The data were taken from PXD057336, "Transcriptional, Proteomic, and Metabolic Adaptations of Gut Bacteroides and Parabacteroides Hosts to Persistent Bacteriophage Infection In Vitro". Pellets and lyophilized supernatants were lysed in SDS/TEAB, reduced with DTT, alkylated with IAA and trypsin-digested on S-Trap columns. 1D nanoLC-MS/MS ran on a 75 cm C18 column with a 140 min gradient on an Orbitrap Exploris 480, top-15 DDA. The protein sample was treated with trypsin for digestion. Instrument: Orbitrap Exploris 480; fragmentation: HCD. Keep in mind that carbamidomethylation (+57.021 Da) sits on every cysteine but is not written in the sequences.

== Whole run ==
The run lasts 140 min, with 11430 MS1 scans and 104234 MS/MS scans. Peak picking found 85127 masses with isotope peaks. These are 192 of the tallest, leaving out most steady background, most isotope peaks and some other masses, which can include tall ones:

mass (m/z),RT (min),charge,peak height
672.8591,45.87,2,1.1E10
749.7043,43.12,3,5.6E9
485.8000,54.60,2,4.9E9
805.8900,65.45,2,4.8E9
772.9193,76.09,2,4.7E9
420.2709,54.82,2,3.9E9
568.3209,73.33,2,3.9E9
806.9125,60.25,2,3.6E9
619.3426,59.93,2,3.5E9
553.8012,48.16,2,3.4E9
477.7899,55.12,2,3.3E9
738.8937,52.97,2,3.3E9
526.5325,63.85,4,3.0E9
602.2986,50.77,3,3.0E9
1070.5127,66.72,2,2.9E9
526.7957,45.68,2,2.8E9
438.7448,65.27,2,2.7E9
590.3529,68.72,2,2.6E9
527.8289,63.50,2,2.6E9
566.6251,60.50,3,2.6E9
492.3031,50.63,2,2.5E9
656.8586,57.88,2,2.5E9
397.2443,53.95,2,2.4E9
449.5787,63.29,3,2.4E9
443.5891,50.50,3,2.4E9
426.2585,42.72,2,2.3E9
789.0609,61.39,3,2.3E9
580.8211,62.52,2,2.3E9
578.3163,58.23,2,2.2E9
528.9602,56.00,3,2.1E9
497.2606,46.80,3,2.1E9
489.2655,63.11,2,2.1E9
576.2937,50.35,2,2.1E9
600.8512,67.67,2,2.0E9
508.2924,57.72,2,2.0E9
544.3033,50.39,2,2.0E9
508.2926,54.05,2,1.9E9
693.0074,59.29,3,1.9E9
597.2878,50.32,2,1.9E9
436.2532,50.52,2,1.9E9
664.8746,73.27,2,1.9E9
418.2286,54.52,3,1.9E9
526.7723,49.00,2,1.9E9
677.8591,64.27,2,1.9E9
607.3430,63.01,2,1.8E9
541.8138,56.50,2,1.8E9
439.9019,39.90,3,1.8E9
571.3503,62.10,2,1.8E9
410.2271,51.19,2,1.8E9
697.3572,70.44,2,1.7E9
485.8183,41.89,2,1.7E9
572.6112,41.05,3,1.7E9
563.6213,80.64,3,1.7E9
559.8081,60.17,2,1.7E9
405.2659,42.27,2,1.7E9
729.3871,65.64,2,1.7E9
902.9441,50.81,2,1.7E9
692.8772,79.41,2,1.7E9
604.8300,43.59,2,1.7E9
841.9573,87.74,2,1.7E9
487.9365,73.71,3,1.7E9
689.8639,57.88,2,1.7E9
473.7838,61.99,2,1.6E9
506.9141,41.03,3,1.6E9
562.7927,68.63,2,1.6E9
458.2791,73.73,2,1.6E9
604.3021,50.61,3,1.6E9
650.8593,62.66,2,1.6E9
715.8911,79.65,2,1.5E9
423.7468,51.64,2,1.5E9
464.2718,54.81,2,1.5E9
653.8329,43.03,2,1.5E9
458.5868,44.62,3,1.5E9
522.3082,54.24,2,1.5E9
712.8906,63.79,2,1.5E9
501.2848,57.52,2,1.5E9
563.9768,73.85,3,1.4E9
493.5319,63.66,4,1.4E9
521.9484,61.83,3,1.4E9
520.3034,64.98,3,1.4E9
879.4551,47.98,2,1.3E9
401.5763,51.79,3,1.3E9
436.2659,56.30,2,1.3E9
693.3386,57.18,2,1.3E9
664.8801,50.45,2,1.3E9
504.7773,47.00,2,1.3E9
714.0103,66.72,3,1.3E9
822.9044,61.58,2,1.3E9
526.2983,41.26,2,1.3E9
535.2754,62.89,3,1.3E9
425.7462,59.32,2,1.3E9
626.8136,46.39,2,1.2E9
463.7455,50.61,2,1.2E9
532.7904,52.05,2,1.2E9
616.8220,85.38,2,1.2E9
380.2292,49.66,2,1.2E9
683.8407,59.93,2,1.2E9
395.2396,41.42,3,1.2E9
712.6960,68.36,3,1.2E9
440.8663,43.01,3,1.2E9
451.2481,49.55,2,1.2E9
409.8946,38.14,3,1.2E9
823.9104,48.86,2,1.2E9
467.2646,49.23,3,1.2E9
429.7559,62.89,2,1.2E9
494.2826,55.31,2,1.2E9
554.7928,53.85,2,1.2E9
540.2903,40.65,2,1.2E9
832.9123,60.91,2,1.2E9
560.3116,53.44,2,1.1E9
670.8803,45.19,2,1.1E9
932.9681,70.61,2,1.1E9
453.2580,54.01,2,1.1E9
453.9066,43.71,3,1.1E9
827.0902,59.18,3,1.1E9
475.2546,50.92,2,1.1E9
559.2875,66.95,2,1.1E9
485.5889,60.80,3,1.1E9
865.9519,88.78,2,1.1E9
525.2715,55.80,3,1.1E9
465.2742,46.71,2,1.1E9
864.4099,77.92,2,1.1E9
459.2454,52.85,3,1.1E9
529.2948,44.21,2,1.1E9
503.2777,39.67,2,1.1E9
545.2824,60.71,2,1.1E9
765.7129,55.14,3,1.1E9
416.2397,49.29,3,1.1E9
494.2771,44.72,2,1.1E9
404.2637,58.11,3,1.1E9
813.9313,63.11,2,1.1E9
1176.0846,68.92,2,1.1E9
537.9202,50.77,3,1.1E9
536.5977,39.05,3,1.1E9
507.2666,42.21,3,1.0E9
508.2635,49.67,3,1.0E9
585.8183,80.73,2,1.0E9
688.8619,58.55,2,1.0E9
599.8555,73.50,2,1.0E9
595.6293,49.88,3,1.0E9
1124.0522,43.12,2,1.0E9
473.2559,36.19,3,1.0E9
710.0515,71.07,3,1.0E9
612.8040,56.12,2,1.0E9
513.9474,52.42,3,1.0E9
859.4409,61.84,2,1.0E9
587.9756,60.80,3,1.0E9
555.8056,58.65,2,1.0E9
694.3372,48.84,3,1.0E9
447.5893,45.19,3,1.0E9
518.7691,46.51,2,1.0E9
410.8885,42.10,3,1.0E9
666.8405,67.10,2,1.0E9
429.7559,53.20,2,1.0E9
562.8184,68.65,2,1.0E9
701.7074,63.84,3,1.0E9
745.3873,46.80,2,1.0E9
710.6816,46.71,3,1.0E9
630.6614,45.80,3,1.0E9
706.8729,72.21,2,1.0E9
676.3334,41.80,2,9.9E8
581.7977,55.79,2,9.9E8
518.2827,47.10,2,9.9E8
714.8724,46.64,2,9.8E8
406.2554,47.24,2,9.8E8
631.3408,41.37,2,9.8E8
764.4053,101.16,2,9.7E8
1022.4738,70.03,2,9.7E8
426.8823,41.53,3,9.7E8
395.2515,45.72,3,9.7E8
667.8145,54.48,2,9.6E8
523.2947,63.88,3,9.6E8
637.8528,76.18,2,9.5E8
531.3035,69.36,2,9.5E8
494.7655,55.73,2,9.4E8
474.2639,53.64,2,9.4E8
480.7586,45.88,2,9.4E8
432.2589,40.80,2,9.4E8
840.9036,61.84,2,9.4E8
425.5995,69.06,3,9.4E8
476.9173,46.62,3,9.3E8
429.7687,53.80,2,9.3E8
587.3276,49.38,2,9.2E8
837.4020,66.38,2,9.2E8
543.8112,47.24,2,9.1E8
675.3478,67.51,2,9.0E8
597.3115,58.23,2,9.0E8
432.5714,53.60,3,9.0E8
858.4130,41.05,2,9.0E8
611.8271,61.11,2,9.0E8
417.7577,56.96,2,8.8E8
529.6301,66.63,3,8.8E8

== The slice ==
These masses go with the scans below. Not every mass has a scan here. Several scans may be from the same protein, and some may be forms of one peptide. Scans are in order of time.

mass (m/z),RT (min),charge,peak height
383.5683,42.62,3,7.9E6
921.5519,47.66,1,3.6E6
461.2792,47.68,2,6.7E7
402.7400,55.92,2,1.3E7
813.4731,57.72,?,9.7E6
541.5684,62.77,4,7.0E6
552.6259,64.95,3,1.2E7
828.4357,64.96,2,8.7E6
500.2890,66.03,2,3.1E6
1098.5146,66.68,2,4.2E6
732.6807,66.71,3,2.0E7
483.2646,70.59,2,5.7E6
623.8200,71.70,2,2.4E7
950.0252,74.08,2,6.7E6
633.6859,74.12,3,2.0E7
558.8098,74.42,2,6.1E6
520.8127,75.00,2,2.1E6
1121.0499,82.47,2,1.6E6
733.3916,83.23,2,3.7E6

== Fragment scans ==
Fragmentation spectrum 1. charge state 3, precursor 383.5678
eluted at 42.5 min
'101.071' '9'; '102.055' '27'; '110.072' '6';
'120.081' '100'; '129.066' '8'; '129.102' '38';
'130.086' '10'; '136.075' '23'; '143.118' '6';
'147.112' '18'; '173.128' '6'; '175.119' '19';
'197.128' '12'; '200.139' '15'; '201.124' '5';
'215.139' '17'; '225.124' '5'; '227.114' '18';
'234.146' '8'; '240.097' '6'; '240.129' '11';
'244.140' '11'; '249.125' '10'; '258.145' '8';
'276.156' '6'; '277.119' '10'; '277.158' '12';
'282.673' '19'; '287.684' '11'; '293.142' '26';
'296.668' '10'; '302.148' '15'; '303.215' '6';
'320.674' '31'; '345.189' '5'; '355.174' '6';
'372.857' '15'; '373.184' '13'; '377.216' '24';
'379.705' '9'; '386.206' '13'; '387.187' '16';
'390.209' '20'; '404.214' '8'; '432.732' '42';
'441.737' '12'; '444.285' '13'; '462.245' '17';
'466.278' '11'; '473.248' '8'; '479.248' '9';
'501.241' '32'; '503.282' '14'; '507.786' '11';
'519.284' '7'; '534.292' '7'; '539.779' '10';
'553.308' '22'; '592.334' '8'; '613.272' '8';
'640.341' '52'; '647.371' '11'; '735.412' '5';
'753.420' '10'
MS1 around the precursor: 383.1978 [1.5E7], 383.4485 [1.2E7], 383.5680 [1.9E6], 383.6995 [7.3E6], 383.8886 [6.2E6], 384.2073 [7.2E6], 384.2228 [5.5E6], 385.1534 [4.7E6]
Assigned peaks: 147.112 is y1; 234.146 is y2; 444.285 is y4; 479.248 is b4; 240.129 is b4++; 592.334 is b5; 296.668 is b5++; 129.102 is y1-H2O; 130.086 is y1-NH3; 110.072 is Imm-H
Sequences that fit:
1) ARHNILPLSK, 90%
Source protein: Ribonuclease E/G (DW712_02115, A0A139LSF9, Bacteroides intestinalis)
Apparently also in the isolation window: SREQFELSSYKR (4+, m/z 383.20): 175.119 is y1; 244.140 is b2; 303.215 is y2; 373.184 is b3; 466.278 is y3; 501.241 is b4; 553.308 is y4; 640.341 is y5

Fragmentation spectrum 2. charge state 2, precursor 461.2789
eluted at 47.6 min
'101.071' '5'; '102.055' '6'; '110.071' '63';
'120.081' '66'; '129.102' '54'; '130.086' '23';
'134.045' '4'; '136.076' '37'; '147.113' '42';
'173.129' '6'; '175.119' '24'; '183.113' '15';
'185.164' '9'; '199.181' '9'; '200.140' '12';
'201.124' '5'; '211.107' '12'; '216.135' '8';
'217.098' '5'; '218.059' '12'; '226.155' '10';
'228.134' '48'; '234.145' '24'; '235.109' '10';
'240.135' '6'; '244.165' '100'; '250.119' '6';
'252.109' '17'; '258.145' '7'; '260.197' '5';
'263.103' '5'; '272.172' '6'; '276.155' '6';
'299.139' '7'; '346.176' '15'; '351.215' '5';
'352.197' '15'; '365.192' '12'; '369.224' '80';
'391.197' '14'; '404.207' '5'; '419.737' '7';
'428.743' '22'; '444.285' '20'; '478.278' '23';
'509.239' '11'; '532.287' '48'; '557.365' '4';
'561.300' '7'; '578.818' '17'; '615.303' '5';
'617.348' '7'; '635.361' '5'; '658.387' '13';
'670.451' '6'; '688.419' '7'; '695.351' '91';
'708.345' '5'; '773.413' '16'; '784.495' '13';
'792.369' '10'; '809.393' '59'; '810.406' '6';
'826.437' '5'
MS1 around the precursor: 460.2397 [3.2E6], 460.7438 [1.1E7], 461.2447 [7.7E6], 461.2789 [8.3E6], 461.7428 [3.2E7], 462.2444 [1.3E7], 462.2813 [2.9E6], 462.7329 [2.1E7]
Relative to scan 1, the neutral mass is about 227.14 Da lighter. The peaks in common include scan 1's y1, y2 and y4. Shifted by that mass: scan 1's b4 to 252.109 (b2 here), b5 to 365.192 (b3 here).
Assigned peaks: 147.113 is y1; 234.145 is y2; 444.285 is y4; 557.365 is y5; 670.451 is y6; 784.495 is y7; 252.109 is b2; 365.192 is b3; 478.278 is b4; 688.419 is b6; 129.102 is y1-H2O; 130.086 is y1-NH3; 216.135 is y2-H2O; 110.071 is Imm-H
Sequences that fit:
1) HNILPLSK, 99%
Source protein: Ribonuclease E/G (DW712_02115, A0A139LSF9, Bacteroides intestinalis)
Apparently also in the isolation window: INYYPPR (2+, m/z 461.74): 175.119 is y1; 228.134 is b2; 272.172 is y2; 369.224 is y3; 391.197 is b3; 532.287 is y4; 695.351 is y5; 809.393 is y6

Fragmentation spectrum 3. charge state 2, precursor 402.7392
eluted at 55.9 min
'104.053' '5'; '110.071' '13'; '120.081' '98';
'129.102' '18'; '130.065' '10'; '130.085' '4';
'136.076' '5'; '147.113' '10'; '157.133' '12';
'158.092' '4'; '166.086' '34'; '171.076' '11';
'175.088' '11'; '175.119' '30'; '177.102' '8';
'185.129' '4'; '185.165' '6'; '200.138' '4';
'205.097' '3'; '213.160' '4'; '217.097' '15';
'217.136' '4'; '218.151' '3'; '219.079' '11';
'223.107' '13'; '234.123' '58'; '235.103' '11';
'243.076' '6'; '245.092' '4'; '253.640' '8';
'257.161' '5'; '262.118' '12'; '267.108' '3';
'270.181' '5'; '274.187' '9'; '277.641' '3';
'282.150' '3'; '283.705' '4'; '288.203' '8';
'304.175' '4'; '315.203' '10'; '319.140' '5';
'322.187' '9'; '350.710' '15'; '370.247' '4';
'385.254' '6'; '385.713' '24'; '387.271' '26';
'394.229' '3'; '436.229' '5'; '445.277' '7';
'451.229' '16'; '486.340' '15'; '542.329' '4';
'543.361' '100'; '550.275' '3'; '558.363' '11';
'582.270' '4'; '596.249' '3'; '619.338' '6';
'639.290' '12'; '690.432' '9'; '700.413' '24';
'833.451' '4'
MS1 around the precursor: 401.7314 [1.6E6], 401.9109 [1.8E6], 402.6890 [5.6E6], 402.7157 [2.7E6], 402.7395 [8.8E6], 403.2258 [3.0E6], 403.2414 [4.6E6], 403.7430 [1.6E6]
Assigned peaks: 175.119 is y1; 274.187 is y2; 387.271 is y3; 486.340 is y4; 543.361 is y5; 690.432 is y6; 262.118 is b2; 319.140 is b3; 158.092 is y1-NH3; 257.161 is y2-NH3; 370.247 is y3-NH3; 245.092 is b2-NH3; 234.123 is a2; 394.229 is precursor-NH3++; 177.102 is int. FG-CO; 185.165 is int. VI-CO; 205.097 is int. FG; 213.160 is int. VI; 270.181 is int. GVI; 120.081 is Imm-F
Sequences that fit:
1) NFGVIVR, 99%
Source protein: Ribonuclease E/G (DW712_02115, A0A139LSF9, Bacteroides intestinalis)
Apparently also in the isolation window: ALHEMGF (2+, m/z 402.69): 166.086 is y1; 185.129 is b2; 223.107 is y2; 322.187 is b3; 451.229 is b4; 582.270 is b5; 639.290 is b6

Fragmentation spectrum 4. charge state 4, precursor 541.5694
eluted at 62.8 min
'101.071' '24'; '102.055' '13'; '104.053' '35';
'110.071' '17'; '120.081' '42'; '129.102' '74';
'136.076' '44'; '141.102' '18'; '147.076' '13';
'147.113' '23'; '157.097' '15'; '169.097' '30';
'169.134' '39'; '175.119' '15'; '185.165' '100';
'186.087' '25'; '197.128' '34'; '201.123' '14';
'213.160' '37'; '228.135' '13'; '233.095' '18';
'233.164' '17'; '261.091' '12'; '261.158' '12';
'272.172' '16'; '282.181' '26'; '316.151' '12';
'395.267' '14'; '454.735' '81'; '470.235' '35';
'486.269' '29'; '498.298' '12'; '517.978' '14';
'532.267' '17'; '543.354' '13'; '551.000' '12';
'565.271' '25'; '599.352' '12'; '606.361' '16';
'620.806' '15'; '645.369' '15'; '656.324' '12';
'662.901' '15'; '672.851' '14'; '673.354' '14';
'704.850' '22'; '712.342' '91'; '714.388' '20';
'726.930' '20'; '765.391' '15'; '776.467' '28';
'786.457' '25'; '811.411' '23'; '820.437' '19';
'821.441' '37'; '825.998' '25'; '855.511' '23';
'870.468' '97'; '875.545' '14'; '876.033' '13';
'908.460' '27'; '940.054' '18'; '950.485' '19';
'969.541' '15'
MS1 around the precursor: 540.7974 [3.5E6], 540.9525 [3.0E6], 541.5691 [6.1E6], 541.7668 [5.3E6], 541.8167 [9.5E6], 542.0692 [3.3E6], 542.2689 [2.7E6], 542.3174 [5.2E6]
Assigned peaks: 175.119 is y1; 272.172 is y2; 645.369 is y6; 855.511 is y8; 606.361 is y11++; 662.901 is y12++; 726.930 is y13++; 776.467 is y14++; 517.978 is y14+++; 825.998 is y15++; 551.000 is y15+++; 940.054 is y17++; 157.097 is b2; 129.102 is a2; 101.071 is Imm-Q; 102.055 is Imm-E
Sequences that fit:
1) VGQEVVVQIVKEPISTKGPR, 99%
Source protein: Ribonuclease E/G (DW712_02115, A0A139LSF9, Bacteroides intestinalis)
Apparently also in the isolation window: IVGVDLPQNK (2+, m/z 541.81): 147.113 is y1; 213.160 is b2; 261.158 is y2; 486.269 is y4; 599.352 is y5; 870.468 is y8; 969.541 is y9

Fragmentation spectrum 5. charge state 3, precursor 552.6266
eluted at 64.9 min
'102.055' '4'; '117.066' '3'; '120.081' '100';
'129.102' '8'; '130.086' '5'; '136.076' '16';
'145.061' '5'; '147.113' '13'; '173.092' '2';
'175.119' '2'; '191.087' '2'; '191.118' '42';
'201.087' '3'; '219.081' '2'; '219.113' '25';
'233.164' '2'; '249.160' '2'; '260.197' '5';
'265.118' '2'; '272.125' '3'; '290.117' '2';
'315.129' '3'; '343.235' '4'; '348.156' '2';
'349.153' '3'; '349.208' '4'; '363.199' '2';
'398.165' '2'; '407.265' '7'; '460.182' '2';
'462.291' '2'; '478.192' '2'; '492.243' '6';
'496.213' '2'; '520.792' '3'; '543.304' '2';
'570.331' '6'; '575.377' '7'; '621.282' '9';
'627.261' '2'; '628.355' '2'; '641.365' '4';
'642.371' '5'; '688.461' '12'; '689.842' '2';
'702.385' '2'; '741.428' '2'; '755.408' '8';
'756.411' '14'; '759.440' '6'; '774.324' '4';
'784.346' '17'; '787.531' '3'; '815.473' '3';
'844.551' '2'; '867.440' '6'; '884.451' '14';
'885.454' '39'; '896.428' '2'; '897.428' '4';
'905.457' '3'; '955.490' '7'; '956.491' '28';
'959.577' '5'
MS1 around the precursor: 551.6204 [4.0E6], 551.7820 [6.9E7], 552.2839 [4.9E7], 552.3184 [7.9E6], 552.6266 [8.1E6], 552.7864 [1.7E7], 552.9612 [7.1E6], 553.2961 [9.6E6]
Assigned peaks: 175.119 is y1; 363.199 is y3; 492.243 is y4; 621.282 is y5; 784.346 is y6; 897.428 is y7; 173.092 is b2; 759.440 is b7; 741.428 is b7-H2O; 102.055 is Imm-E; 120.081 is Imm-F; 136.076 is Imm-Y
Sequences that fit:
1) ATKFPTLIYEETSR, 99%
Source protein: Ribonuclease E/G (DW712_02115, A0A139LSF9, Bacteroides intestinalis)
Apparently also in the isolation window: FAENAYFIK (2+, m/z 551.78): 147.113 is y1; 219.113 is b2; 260.197 is y2; 348.156 is b3; 407.265 is y3; 570.331 is y4; 641.365 is y5; 755.408 is y6; 884.451 is y7; 955.490 is y8

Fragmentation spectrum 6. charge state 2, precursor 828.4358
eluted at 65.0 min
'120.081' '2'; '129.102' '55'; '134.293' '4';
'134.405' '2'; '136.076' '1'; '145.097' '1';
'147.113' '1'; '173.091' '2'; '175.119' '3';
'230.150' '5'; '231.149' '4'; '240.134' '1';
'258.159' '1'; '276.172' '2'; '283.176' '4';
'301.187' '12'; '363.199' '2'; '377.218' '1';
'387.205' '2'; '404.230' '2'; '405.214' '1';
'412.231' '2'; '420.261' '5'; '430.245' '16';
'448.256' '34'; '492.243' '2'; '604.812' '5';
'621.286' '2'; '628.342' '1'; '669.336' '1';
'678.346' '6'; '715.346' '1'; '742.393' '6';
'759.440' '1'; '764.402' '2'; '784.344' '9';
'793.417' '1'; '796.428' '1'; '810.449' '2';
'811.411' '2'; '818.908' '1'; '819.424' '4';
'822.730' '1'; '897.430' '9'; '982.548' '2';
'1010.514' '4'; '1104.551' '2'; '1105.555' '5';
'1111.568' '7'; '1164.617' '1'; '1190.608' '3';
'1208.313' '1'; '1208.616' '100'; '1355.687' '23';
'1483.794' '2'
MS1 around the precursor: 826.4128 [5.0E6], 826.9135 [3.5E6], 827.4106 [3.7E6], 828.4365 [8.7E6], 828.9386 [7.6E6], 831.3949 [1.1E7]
The same neutral mass as scan 5, at another charge and at about the same time. Shared peaks include scan 5's b2, b7, y1, y3, y4, y5, y6 and y7.
Assigned peaks: 175.119 is y1; 363.199 is y3; 492.243 is y4; 621.286 is y5; 784.344 is y6; 897.430 is y7; 1010.514 is y8; 1111.568 is y9; 1208.616 is y10; 604.812 is y10++; 1355.687 is y11; 678.346 is y11++; 742.393 is y12++; 173.091 is b2; 301.187 is b3; 448.256 is b4; 759.440 is b7; 1190.608 is y10-H2O; 669.336 is y11-H2O++; 283.176 is b3-H2O; 430.245 is b4-H2O; 628.342 is b6-H2O; 145.097 is a2; 420.261 is a4; 819.424 is precursor-H2O++; 230.150 is int. TK; 276.172 is int. KF; 377.218 is int. TKF; 120.081 is Imm-F; 136.076 is Imm-Y
Sequences that fit:
1) ATKFPTLIYEETSR, 99%
Source protein: Ribonuclease E/G (DW712_02115, A0A139LSF9, Bacteroides intestinalis)

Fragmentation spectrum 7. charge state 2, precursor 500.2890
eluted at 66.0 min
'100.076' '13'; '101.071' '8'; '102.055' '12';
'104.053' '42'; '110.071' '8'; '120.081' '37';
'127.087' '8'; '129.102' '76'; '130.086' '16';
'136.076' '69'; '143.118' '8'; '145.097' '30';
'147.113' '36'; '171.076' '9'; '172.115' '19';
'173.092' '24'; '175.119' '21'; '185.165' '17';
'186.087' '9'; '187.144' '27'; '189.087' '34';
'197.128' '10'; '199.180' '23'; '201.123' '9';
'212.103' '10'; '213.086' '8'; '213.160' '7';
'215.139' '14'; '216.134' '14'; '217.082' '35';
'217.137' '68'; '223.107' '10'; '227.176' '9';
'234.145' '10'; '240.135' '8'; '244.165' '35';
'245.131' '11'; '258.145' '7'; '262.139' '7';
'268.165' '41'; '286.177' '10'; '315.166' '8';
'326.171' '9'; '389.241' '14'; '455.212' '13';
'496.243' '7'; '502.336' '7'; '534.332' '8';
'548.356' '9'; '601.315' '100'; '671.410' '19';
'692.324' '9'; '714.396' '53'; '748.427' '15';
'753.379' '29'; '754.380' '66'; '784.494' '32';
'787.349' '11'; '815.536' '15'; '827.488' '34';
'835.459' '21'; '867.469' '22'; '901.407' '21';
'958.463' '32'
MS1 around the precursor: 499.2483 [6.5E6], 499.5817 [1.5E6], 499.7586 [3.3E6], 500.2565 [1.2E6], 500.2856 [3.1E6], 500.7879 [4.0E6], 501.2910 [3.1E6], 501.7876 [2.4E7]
Assigned peaks: 147.113 is y1; 389.241 is y3; 601.315 is y5; 714.396 is y6; 827.488 is y7; 173.092 is b2; 286.177 is b3; 129.102 is y1-H2O; 130.086 is y1-NH3; 258.145 is y2-H2O; 268.165 is b3-H2O; 835.459 is b8-H2O; 145.097 is a2; 326.171 is int. LPD; 455.212 is int. PDLE; 102.055 is Imm-E
Sequences that fit:
1) ATILPDLEK, 99%
Source protein: Ribonuclease E/G (DW712_02115, A0A139LSF9, Bacteroides intestinalis)

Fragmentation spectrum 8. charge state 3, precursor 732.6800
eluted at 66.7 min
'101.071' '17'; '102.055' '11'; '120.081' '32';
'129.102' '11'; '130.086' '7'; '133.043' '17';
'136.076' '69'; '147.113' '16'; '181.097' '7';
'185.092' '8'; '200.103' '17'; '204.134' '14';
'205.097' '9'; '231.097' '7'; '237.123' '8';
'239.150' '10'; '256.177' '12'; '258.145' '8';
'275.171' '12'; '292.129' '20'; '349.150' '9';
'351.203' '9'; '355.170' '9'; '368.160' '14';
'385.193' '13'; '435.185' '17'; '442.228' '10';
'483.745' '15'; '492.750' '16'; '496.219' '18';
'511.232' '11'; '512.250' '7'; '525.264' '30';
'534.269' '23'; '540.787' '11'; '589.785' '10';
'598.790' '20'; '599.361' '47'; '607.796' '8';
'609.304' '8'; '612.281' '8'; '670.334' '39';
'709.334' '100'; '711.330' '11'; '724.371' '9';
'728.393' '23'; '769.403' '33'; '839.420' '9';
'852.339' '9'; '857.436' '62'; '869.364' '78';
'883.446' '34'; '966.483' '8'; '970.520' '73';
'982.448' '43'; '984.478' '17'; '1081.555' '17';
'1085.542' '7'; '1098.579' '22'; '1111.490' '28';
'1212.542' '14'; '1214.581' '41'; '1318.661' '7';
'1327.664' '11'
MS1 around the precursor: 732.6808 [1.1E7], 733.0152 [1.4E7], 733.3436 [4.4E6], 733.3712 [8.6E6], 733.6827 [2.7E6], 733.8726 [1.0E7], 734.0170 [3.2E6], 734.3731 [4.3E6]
Assigned peaks: 147.113 is y1; 204.134 is y2; 351.203 is y3; 511.232 is y4; 612.281 is y5; 709.334 is y6; 355.170 is y6++; 869.364 is y7; 435.185 is y7++; 982.448 is y8; 1111.490 is y9; 1212.542 is y10; 256.177 is b2; 670.334 is b6; 769.403 is b7; 883.446 is b8; 442.228 is b8++; 492.750 is b9++; 1085.542 is b10; 1214.581 is b11; 607.796 is b11++; 1327.664 is b12; 129.102 is y1-H2O; 130.086 is y1-NH3; 852.339 is y7-NH3; 239.150 is b2-NH3; 120.081 is b2-NH3++; 966.483 is b9-H2O; 483.745 is b9-H2O++; 534.269 is b10-H2O++; 598.790 is b11-H2O++; 231.097 is int. TE; 102.055 is Imm-E; 133.043 is Imm-C(cam)
Sequences that fit:
1) VRPAMDVNTTEICPTCFGK, 99%
Source protein: Ribonuclease E/G (DW712_02115, A0A139LSF9, Bacteroides intestinalis)
Apparently also in the isolation window: FGYQLEEPNIQK (2+, m/z 733.37): 205.097 is b2; 275.171 is y2; 368.160 is b3; 496.219 is b4; 609.304 is b5; 728.393 is y6; 857.436 is y7; 970.520 is y8; 1098.579 is y9; 1318.661 is y11

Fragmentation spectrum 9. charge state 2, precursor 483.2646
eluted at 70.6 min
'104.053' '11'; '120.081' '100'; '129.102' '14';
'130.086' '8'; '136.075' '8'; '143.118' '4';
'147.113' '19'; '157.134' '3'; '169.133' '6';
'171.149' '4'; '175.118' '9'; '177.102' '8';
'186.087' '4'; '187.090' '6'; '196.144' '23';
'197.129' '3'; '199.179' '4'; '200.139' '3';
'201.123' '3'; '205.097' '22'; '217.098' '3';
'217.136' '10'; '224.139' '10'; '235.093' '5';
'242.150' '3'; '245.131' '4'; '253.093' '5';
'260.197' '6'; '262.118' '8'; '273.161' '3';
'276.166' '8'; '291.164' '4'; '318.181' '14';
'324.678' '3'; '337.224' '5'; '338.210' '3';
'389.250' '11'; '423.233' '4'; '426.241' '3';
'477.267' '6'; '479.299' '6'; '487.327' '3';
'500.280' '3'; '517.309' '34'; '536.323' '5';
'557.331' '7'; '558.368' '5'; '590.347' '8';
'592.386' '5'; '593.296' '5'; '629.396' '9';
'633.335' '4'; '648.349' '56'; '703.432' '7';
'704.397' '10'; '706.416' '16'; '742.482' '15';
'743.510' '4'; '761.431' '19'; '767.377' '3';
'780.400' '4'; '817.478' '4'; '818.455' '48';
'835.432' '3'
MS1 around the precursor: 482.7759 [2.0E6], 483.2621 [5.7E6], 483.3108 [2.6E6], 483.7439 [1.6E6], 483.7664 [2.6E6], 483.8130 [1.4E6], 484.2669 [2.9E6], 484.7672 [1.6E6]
Assigned peaks: 175.118 is y1; 276.166 is y2; 389.250 is y3; 517.309 is y4; 648.349 is y5; 324.678 is y5++; 761.431 is y6; 818.455 is y7; 205.097 is b2; 318.181 is b3; 500.280 is y4-NH3; 177.102 is a2; 217.136 is int. LM-CO; 242.150 is int. QI; 245.131 is int. LM; 104.053 is Imm-M; 120.081 is Imm-F
Sequences that fit:
1) FGLMQITR, 99%
Source protein: Ribonuclease E/G (DW712_02115, A0A139LSF9, Bacteroides intestinalis)

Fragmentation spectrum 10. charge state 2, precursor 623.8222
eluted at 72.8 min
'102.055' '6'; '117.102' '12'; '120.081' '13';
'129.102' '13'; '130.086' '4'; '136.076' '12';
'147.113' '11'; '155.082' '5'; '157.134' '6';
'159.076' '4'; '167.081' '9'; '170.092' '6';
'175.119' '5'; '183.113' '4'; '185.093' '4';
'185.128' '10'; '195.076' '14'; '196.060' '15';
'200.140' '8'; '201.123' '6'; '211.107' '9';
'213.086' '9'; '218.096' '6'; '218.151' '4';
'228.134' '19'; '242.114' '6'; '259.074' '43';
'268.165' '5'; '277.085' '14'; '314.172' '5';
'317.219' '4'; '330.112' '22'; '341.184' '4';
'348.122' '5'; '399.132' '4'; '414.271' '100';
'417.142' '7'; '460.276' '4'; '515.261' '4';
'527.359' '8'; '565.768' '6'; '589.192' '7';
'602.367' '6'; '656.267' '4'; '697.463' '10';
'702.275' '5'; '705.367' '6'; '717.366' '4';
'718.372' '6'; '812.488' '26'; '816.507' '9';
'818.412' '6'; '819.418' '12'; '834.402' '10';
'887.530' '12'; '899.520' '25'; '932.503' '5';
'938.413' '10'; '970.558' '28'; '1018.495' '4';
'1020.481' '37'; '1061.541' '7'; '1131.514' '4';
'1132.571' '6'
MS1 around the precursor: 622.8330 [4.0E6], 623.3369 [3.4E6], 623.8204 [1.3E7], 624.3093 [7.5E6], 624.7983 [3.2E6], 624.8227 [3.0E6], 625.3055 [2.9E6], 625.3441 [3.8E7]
Assigned peaks: nothing assigned
Sequences that fit: no peptide assigned

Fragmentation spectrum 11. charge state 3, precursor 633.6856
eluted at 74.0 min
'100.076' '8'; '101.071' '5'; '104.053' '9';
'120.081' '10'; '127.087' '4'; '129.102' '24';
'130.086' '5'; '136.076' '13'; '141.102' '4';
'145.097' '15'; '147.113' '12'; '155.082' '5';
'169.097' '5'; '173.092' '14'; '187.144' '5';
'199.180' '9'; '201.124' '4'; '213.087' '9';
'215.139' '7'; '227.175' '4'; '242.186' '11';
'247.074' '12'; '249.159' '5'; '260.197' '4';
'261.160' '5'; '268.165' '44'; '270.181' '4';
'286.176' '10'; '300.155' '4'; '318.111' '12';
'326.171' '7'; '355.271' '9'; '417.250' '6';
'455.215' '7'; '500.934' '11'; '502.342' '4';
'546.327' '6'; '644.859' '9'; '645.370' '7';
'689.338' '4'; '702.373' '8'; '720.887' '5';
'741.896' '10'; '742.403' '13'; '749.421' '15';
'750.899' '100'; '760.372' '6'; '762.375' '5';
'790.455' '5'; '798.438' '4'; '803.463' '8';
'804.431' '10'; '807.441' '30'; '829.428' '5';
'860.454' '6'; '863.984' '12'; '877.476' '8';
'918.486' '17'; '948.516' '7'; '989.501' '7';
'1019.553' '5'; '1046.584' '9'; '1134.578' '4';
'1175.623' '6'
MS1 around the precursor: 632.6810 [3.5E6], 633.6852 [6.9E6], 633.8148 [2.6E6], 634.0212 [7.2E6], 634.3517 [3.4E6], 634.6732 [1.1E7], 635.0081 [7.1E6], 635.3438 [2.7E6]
Against scan 7, this peptide measures about 899.47 Da heavier. Shared peaks include scan 7's b2, b3 and y1.
Assigned peaks: 147.113 is y1; 260.197 is y2; 546.327 is y5; 803.463 is y8; 918.486 is y9; 1046.584 is y10; 1175.623 is y11; 644.859 is y12++; 702.373 is y13++; 750.899 is y14++; 807.441 is y15++; 863.984 is y16++; 173.092 is b2; 286.176 is b3; 129.102 is y1-H2O; 130.086 is y1-NH3; 242.186 is y2-H2O; 741.896 is y14-H2O++; 798.438 is y15-H2O++; 155.082 is b2-H2O; 268.165 is b3-H2O; 145.097 is a2; 187.144 is int. TI-CO; 199.180 is int. IL-CO; 201.124 is int. TV; 213.087 is int. PD; 215.139 is int. TI; 227.175 is int. IL; 326.171 is int. LPD; 455.215 is int. PDLE; 742.403 is y14-H2O++ 13C
Sequences that fit:
1) ATILPDLEKDGTVANTLK, 99%
Source protein: Ribonuclease E/G (DW712_02115, A0A139LSF9, Bacteroides intestinalis)
Apparently also in the isolation window: MDAAQGFIDAVK (2+, m/z 633.32): 247.074 is b2; 318.111 is b3; 749.421 is y7; 877.476 is y8; 948.516 is y9; 1019.553 is y10; 1134.578 is y11

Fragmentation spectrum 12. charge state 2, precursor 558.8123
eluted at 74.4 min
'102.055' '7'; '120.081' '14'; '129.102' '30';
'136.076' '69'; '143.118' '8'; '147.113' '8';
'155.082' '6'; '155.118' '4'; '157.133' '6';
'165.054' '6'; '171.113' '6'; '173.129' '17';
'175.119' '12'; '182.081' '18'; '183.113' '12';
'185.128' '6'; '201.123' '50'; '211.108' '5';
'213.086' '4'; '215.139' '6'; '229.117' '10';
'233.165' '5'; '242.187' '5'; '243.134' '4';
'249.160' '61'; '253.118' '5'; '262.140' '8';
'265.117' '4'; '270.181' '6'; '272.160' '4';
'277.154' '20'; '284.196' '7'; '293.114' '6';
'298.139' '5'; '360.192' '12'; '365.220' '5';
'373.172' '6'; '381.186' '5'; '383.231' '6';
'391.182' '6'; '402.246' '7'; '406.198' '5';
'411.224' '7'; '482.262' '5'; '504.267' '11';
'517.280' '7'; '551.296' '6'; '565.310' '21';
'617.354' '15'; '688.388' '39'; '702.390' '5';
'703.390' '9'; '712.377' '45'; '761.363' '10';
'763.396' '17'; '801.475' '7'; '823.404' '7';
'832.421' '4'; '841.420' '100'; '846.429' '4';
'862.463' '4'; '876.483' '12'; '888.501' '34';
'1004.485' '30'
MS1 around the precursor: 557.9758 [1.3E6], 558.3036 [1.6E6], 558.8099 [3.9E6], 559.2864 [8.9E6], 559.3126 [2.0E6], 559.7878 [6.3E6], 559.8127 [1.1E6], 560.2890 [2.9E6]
Assigned peaks: 147.113 is y1; 262.140 is y2; 391.182 is y3; 504.267 is y4; 617.354 is y5; 688.388 is y6; 801.475 is y7; 888.501 is y8; 229.117 is b2; 129.102 is y1-H2O; 373.172 is y3-H2O; 211.108 is b2-H2O; 298.139 is b3-H2O; 411.224 is b4-H2O; 482.262 is b5-H2O; 102.055 is a1; 201.123 is a2; 272.160 is int. SIA
Sequences that fit:
1) EVSIALLEDK, 99%
Source protein: Ribonuclease E/G (DW712_02115, A0A139LSF9, Bacteroides intestinalis)

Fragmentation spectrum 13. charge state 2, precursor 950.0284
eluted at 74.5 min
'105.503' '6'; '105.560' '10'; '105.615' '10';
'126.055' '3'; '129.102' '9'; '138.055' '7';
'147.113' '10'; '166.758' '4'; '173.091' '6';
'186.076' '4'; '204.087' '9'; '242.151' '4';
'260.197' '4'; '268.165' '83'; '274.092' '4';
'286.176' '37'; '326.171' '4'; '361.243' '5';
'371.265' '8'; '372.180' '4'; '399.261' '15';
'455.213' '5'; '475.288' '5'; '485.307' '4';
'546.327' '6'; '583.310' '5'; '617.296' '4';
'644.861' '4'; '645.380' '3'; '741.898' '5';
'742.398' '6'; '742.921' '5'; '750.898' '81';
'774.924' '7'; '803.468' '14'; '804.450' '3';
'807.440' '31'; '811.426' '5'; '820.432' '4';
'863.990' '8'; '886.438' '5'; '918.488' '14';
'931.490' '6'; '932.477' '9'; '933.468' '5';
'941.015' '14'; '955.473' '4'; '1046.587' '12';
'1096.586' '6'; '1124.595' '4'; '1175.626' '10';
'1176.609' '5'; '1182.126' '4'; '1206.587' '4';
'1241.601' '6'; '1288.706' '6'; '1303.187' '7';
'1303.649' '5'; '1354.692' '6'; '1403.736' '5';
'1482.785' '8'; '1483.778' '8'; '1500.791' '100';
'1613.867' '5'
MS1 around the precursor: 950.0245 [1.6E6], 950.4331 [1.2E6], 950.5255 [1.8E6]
Same neutral mass as scan 11, in a different charge state and at about the same time. The peaks in common include scan 11's y8, y9, y10, y11, y12++, y14++, y15++ and y16++.
Assigned peaks: 147.113 is y1; 260.197 is y2; 361.243 is y3; 475.288 is y4; 546.327 is y5; 803.468 is y8; 918.488 is y9; 1046.587 is y10; 1175.626 is y11; 1288.706 is y12; 644.861 is y12++; 1403.736 is y13; 1500.791 is y14; 750.898 is y14++; 1613.867 is y15; 807.440 is y15++; 863.990 is y16++; 173.091 is b2; 286.176 is b3; 399.261 is b4; 1096.586 is b10; 820.432 is b16++; 129.102 is y1-H2O; 1482.785 is y14-H2O; 1483.778 is y14-NH3; 741.898 is y14-H2O++; 268.165 is b3-H2O; 811.426 is b16-H2O++; 371.265 is a4; 941.015 is precursor-H2O++; 326.171 is int. LPD; 455.213 is int. PDLE; 583.310 is int. PDLEK; 742.398 is y14-H2O++ 13C
Sequences that fit:
1) ATILPDLEKDGTVANTLK, 99%
Source protein: Ribonuclease E/G (DW712_02115, A0A139LSF9, Bacteroides intestinalis)

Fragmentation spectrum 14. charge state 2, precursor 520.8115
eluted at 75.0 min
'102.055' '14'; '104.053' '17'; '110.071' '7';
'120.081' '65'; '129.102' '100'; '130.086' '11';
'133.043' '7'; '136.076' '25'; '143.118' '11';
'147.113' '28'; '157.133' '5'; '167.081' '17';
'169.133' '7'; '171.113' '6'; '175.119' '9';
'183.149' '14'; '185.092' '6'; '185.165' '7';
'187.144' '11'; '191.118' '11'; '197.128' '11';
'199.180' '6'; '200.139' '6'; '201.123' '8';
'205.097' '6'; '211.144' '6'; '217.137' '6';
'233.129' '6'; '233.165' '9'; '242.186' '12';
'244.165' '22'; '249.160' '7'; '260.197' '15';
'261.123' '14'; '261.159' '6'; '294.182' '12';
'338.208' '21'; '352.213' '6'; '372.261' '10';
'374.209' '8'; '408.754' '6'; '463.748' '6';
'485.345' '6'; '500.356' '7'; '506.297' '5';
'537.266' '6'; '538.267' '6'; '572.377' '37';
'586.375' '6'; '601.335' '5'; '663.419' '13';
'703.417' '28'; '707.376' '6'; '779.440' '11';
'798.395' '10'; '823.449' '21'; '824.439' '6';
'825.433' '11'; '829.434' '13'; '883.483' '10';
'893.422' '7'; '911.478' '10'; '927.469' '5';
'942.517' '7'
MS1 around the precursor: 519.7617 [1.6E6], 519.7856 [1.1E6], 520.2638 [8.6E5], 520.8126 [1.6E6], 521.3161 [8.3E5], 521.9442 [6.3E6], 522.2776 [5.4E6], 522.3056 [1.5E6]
Assigned peaks: 147.113 is y1; 244.165 is y2; 372.261 is y3; 485.345 is y4; 572.377 is y5; 703.417 is y6; 352.213 is y6++; 408.754 is y7++; 338.208 is b3; 129.102 is y1-H2O; 130.086 is y1-NH3; 538.267 is b5-H2O; 197.128 is a2; 104.053 is Imm-M
Sequences that fit:
1) [-17.0265]-QLLMSIKPK, 99%
Source protein: Ribonuclease E/G (DW712_02115, A0A139LSF9, Bacteroides intestinalis)

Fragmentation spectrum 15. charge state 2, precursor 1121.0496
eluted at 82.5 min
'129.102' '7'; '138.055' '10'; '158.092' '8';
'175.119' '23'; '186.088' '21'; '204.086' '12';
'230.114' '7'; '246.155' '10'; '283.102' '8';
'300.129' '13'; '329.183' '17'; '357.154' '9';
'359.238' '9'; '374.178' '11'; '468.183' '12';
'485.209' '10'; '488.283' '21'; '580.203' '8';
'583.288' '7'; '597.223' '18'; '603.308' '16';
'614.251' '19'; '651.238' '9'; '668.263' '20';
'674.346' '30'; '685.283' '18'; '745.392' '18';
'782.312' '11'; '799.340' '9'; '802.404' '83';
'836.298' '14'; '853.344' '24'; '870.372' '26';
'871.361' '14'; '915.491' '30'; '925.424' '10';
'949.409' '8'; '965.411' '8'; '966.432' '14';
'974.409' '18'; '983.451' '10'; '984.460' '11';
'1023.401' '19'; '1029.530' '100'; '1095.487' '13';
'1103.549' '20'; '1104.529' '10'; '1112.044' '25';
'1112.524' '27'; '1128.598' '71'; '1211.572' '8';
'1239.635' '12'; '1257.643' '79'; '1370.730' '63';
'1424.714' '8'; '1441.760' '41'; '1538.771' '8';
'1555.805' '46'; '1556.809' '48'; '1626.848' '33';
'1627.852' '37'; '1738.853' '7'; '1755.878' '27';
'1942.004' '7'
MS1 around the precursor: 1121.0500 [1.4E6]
Assigned peaks: 175.119 is y1; 246.155 is y2; 359.238 is y3; 488.283 is y4; 603.308 is y5; 674.346 is y6; 745.392 is y7; 802.404 is y8; 915.491 is y9; 1029.530 is y10; 1128.598 is y11; 1257.643 is y12; 1370.730 is y13; 1441.760 is y14; 1555.805 is y15; 1626.848 is y16; 1755.878 is y17; 186.088 is b2; 300.129 is b3; 357.154 is b4; 485.209 is b5; 614.251 is b6; 685.283 is b7; 799.340 is b8; 870.372 is b9; 983.451 is b10; 1211.572 is b12; 1239.635 is y12-H2O; 1424.714 is y14-NH3; 1538.771 is y15-NH3; 1738.853 is y17-NH3; 283.102 is b3-NH3; 468.183 is b5-NH3; 597.223 is b6-NH3; 668.263 is b7-NH3; 782.312 is b8-NH3; 853.344 is b9-NH3; 966.432 is b10-NH3; 1095.487 is b11-NH3; 158.092 is a2; 1112.044 is precursor-NH3++; 984.460 is b10 13C; 1556.809 is y15 13C; 1627.852 is y16 13C
Sequences that fit:
1) NANGQEANALEVNLGAADELAR as its M+1 isotope, 99%
Source protein: Ribonuclease E/G (DW712_02115, A0A139LSF9, Bacteroides intestinalis)

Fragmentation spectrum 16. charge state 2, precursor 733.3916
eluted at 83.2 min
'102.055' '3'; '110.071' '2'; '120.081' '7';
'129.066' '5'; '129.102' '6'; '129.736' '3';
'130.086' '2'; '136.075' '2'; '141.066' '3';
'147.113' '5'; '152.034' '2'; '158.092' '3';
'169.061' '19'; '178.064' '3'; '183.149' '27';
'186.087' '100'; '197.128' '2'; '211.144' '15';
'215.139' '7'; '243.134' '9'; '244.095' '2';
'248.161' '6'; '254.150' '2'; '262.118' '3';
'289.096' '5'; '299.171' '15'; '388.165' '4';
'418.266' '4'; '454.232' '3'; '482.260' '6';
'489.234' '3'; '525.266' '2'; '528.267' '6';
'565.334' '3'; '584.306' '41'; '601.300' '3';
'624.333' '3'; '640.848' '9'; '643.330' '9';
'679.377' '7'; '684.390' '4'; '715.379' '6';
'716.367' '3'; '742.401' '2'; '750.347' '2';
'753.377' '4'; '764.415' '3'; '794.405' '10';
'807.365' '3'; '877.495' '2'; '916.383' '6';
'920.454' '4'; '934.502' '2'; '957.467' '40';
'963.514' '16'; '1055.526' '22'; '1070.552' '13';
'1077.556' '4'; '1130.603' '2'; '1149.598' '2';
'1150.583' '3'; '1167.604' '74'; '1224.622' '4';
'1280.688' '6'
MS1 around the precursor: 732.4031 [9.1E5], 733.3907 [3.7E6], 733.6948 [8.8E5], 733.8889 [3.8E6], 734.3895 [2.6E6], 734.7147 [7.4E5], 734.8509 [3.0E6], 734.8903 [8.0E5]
Assigned peaks: 147.113 is y1; 248.161 is y2; 418.266 is y4; 565.334 is y5; 679.377 is y6; 794.405 is y7; 957.467 is y8; 1070.552 is y9; 1167.604 is y10; 584.306 is y10++; 1280.688 is y11; 640.848 is y11++; 186.087 is b2; 299.171 is b3; 129.102 is y1-H2O; 130.086 is y1-NH3; 1149.598 is y10-H2O; 1150.583 is y10-NH3; 169.061 is b2-NH3; 158.092 is a2; 183.149 is int. LP-CO; 197.128 is int. IT-H2O; 211.144 is int. LP; 215.139 is int. IT; 262.118 is int. NF; 489.234 is int. PIYD; 750.347 is int. PIYDNF; 120.081 is Imm-F; 136.075 is Imm-Y
Sequences that fit:
1) GQLPIYDNFGITK, 99%
Source protein: Ribonuclease E/G (DW712_02115, A0A139LSF9, Bacteroides intestinalis)
Apparently also in the isolation window: LEFNPIEVTNYK (2+, m/z 733.88): 243.134 is b2; 525.266 is y4; 601.300 is b5; 624.333 is y5; 753.377 is y6; 963.514 is y8; 1077.556 is y9; 1224.622 is y10

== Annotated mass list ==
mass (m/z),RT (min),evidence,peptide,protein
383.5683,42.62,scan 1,ARHNILPLSK,Ribonuclease E/G (A0A139LSF9)
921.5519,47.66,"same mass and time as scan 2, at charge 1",HNILPLSK,Ribonuclease E/G (A0A139LSF9)
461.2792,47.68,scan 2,HNILPLSK,Ribonuclease E/G (A0A139LSF9)
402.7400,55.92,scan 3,NFGVIVR,Ribonuclease E/G (A0A139LSF9)
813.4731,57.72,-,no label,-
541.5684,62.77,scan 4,VGQEVVVQIVKEPISTKGPR,Ribonuclease E/G (A0A139LSF9)
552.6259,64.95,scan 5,ATKFPTLIYEETSR,Ribonuclease E/G (A0A139LSF9)
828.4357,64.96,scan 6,ATKFPTLIYEETSR,Ribonuclease E/G (A0A139LSF9)
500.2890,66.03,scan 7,ATILPDLEK,Ribonuclease E/G (A0A139LSF9)
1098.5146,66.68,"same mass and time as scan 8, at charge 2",VRPAMDVNTTEICPTCFGK,Ribonuclease E/G (A0A139LSF9)
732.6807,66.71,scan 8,VRPAMDVNTTEICPTCFGK,Ribonuclease E/G (A0A139LSF9)
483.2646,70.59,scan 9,FGLMQITR,Ribonuclease E/G (A0A139LSF9)
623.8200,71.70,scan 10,no label,-
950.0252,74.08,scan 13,ATILPDLEKDGTVANTLK,Ribonuclease E/G (A0A139LSF9)
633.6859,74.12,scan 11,ATILPDLEKDGTVANTLK,Ribonuclease E/G (A0A139LSF9)
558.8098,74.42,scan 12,EVSIALLEDK,Ribonuclease E/G (A0A139LSF9)
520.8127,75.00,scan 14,[-17.0265]-QLLMSIKPK,Ribonuclease E/G (A0A139LSF9)
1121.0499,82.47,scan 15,NANGQEANALEVNLGAADELAR as its M+1 isotope,Ribonuclease E/G (A0A139LSF9)
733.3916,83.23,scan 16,GQLPIYDNFGITK,Ribonuclease E/G (A0A139LSF9)

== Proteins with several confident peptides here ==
- Scans 1, 2, 3, 4, 5, 6, 7, 8, 9, 11, 12, 13, 14, 15 and 16: 13 peptides of Ribonuclease E/G (DW712_02115, A0A139LSF9, Bacteroides intestinalis). These scans cover residues 13-22, 100-137, 175-190, 222-235, 282-294, 333-354, 394-411 and 414-432 of its 524 residues.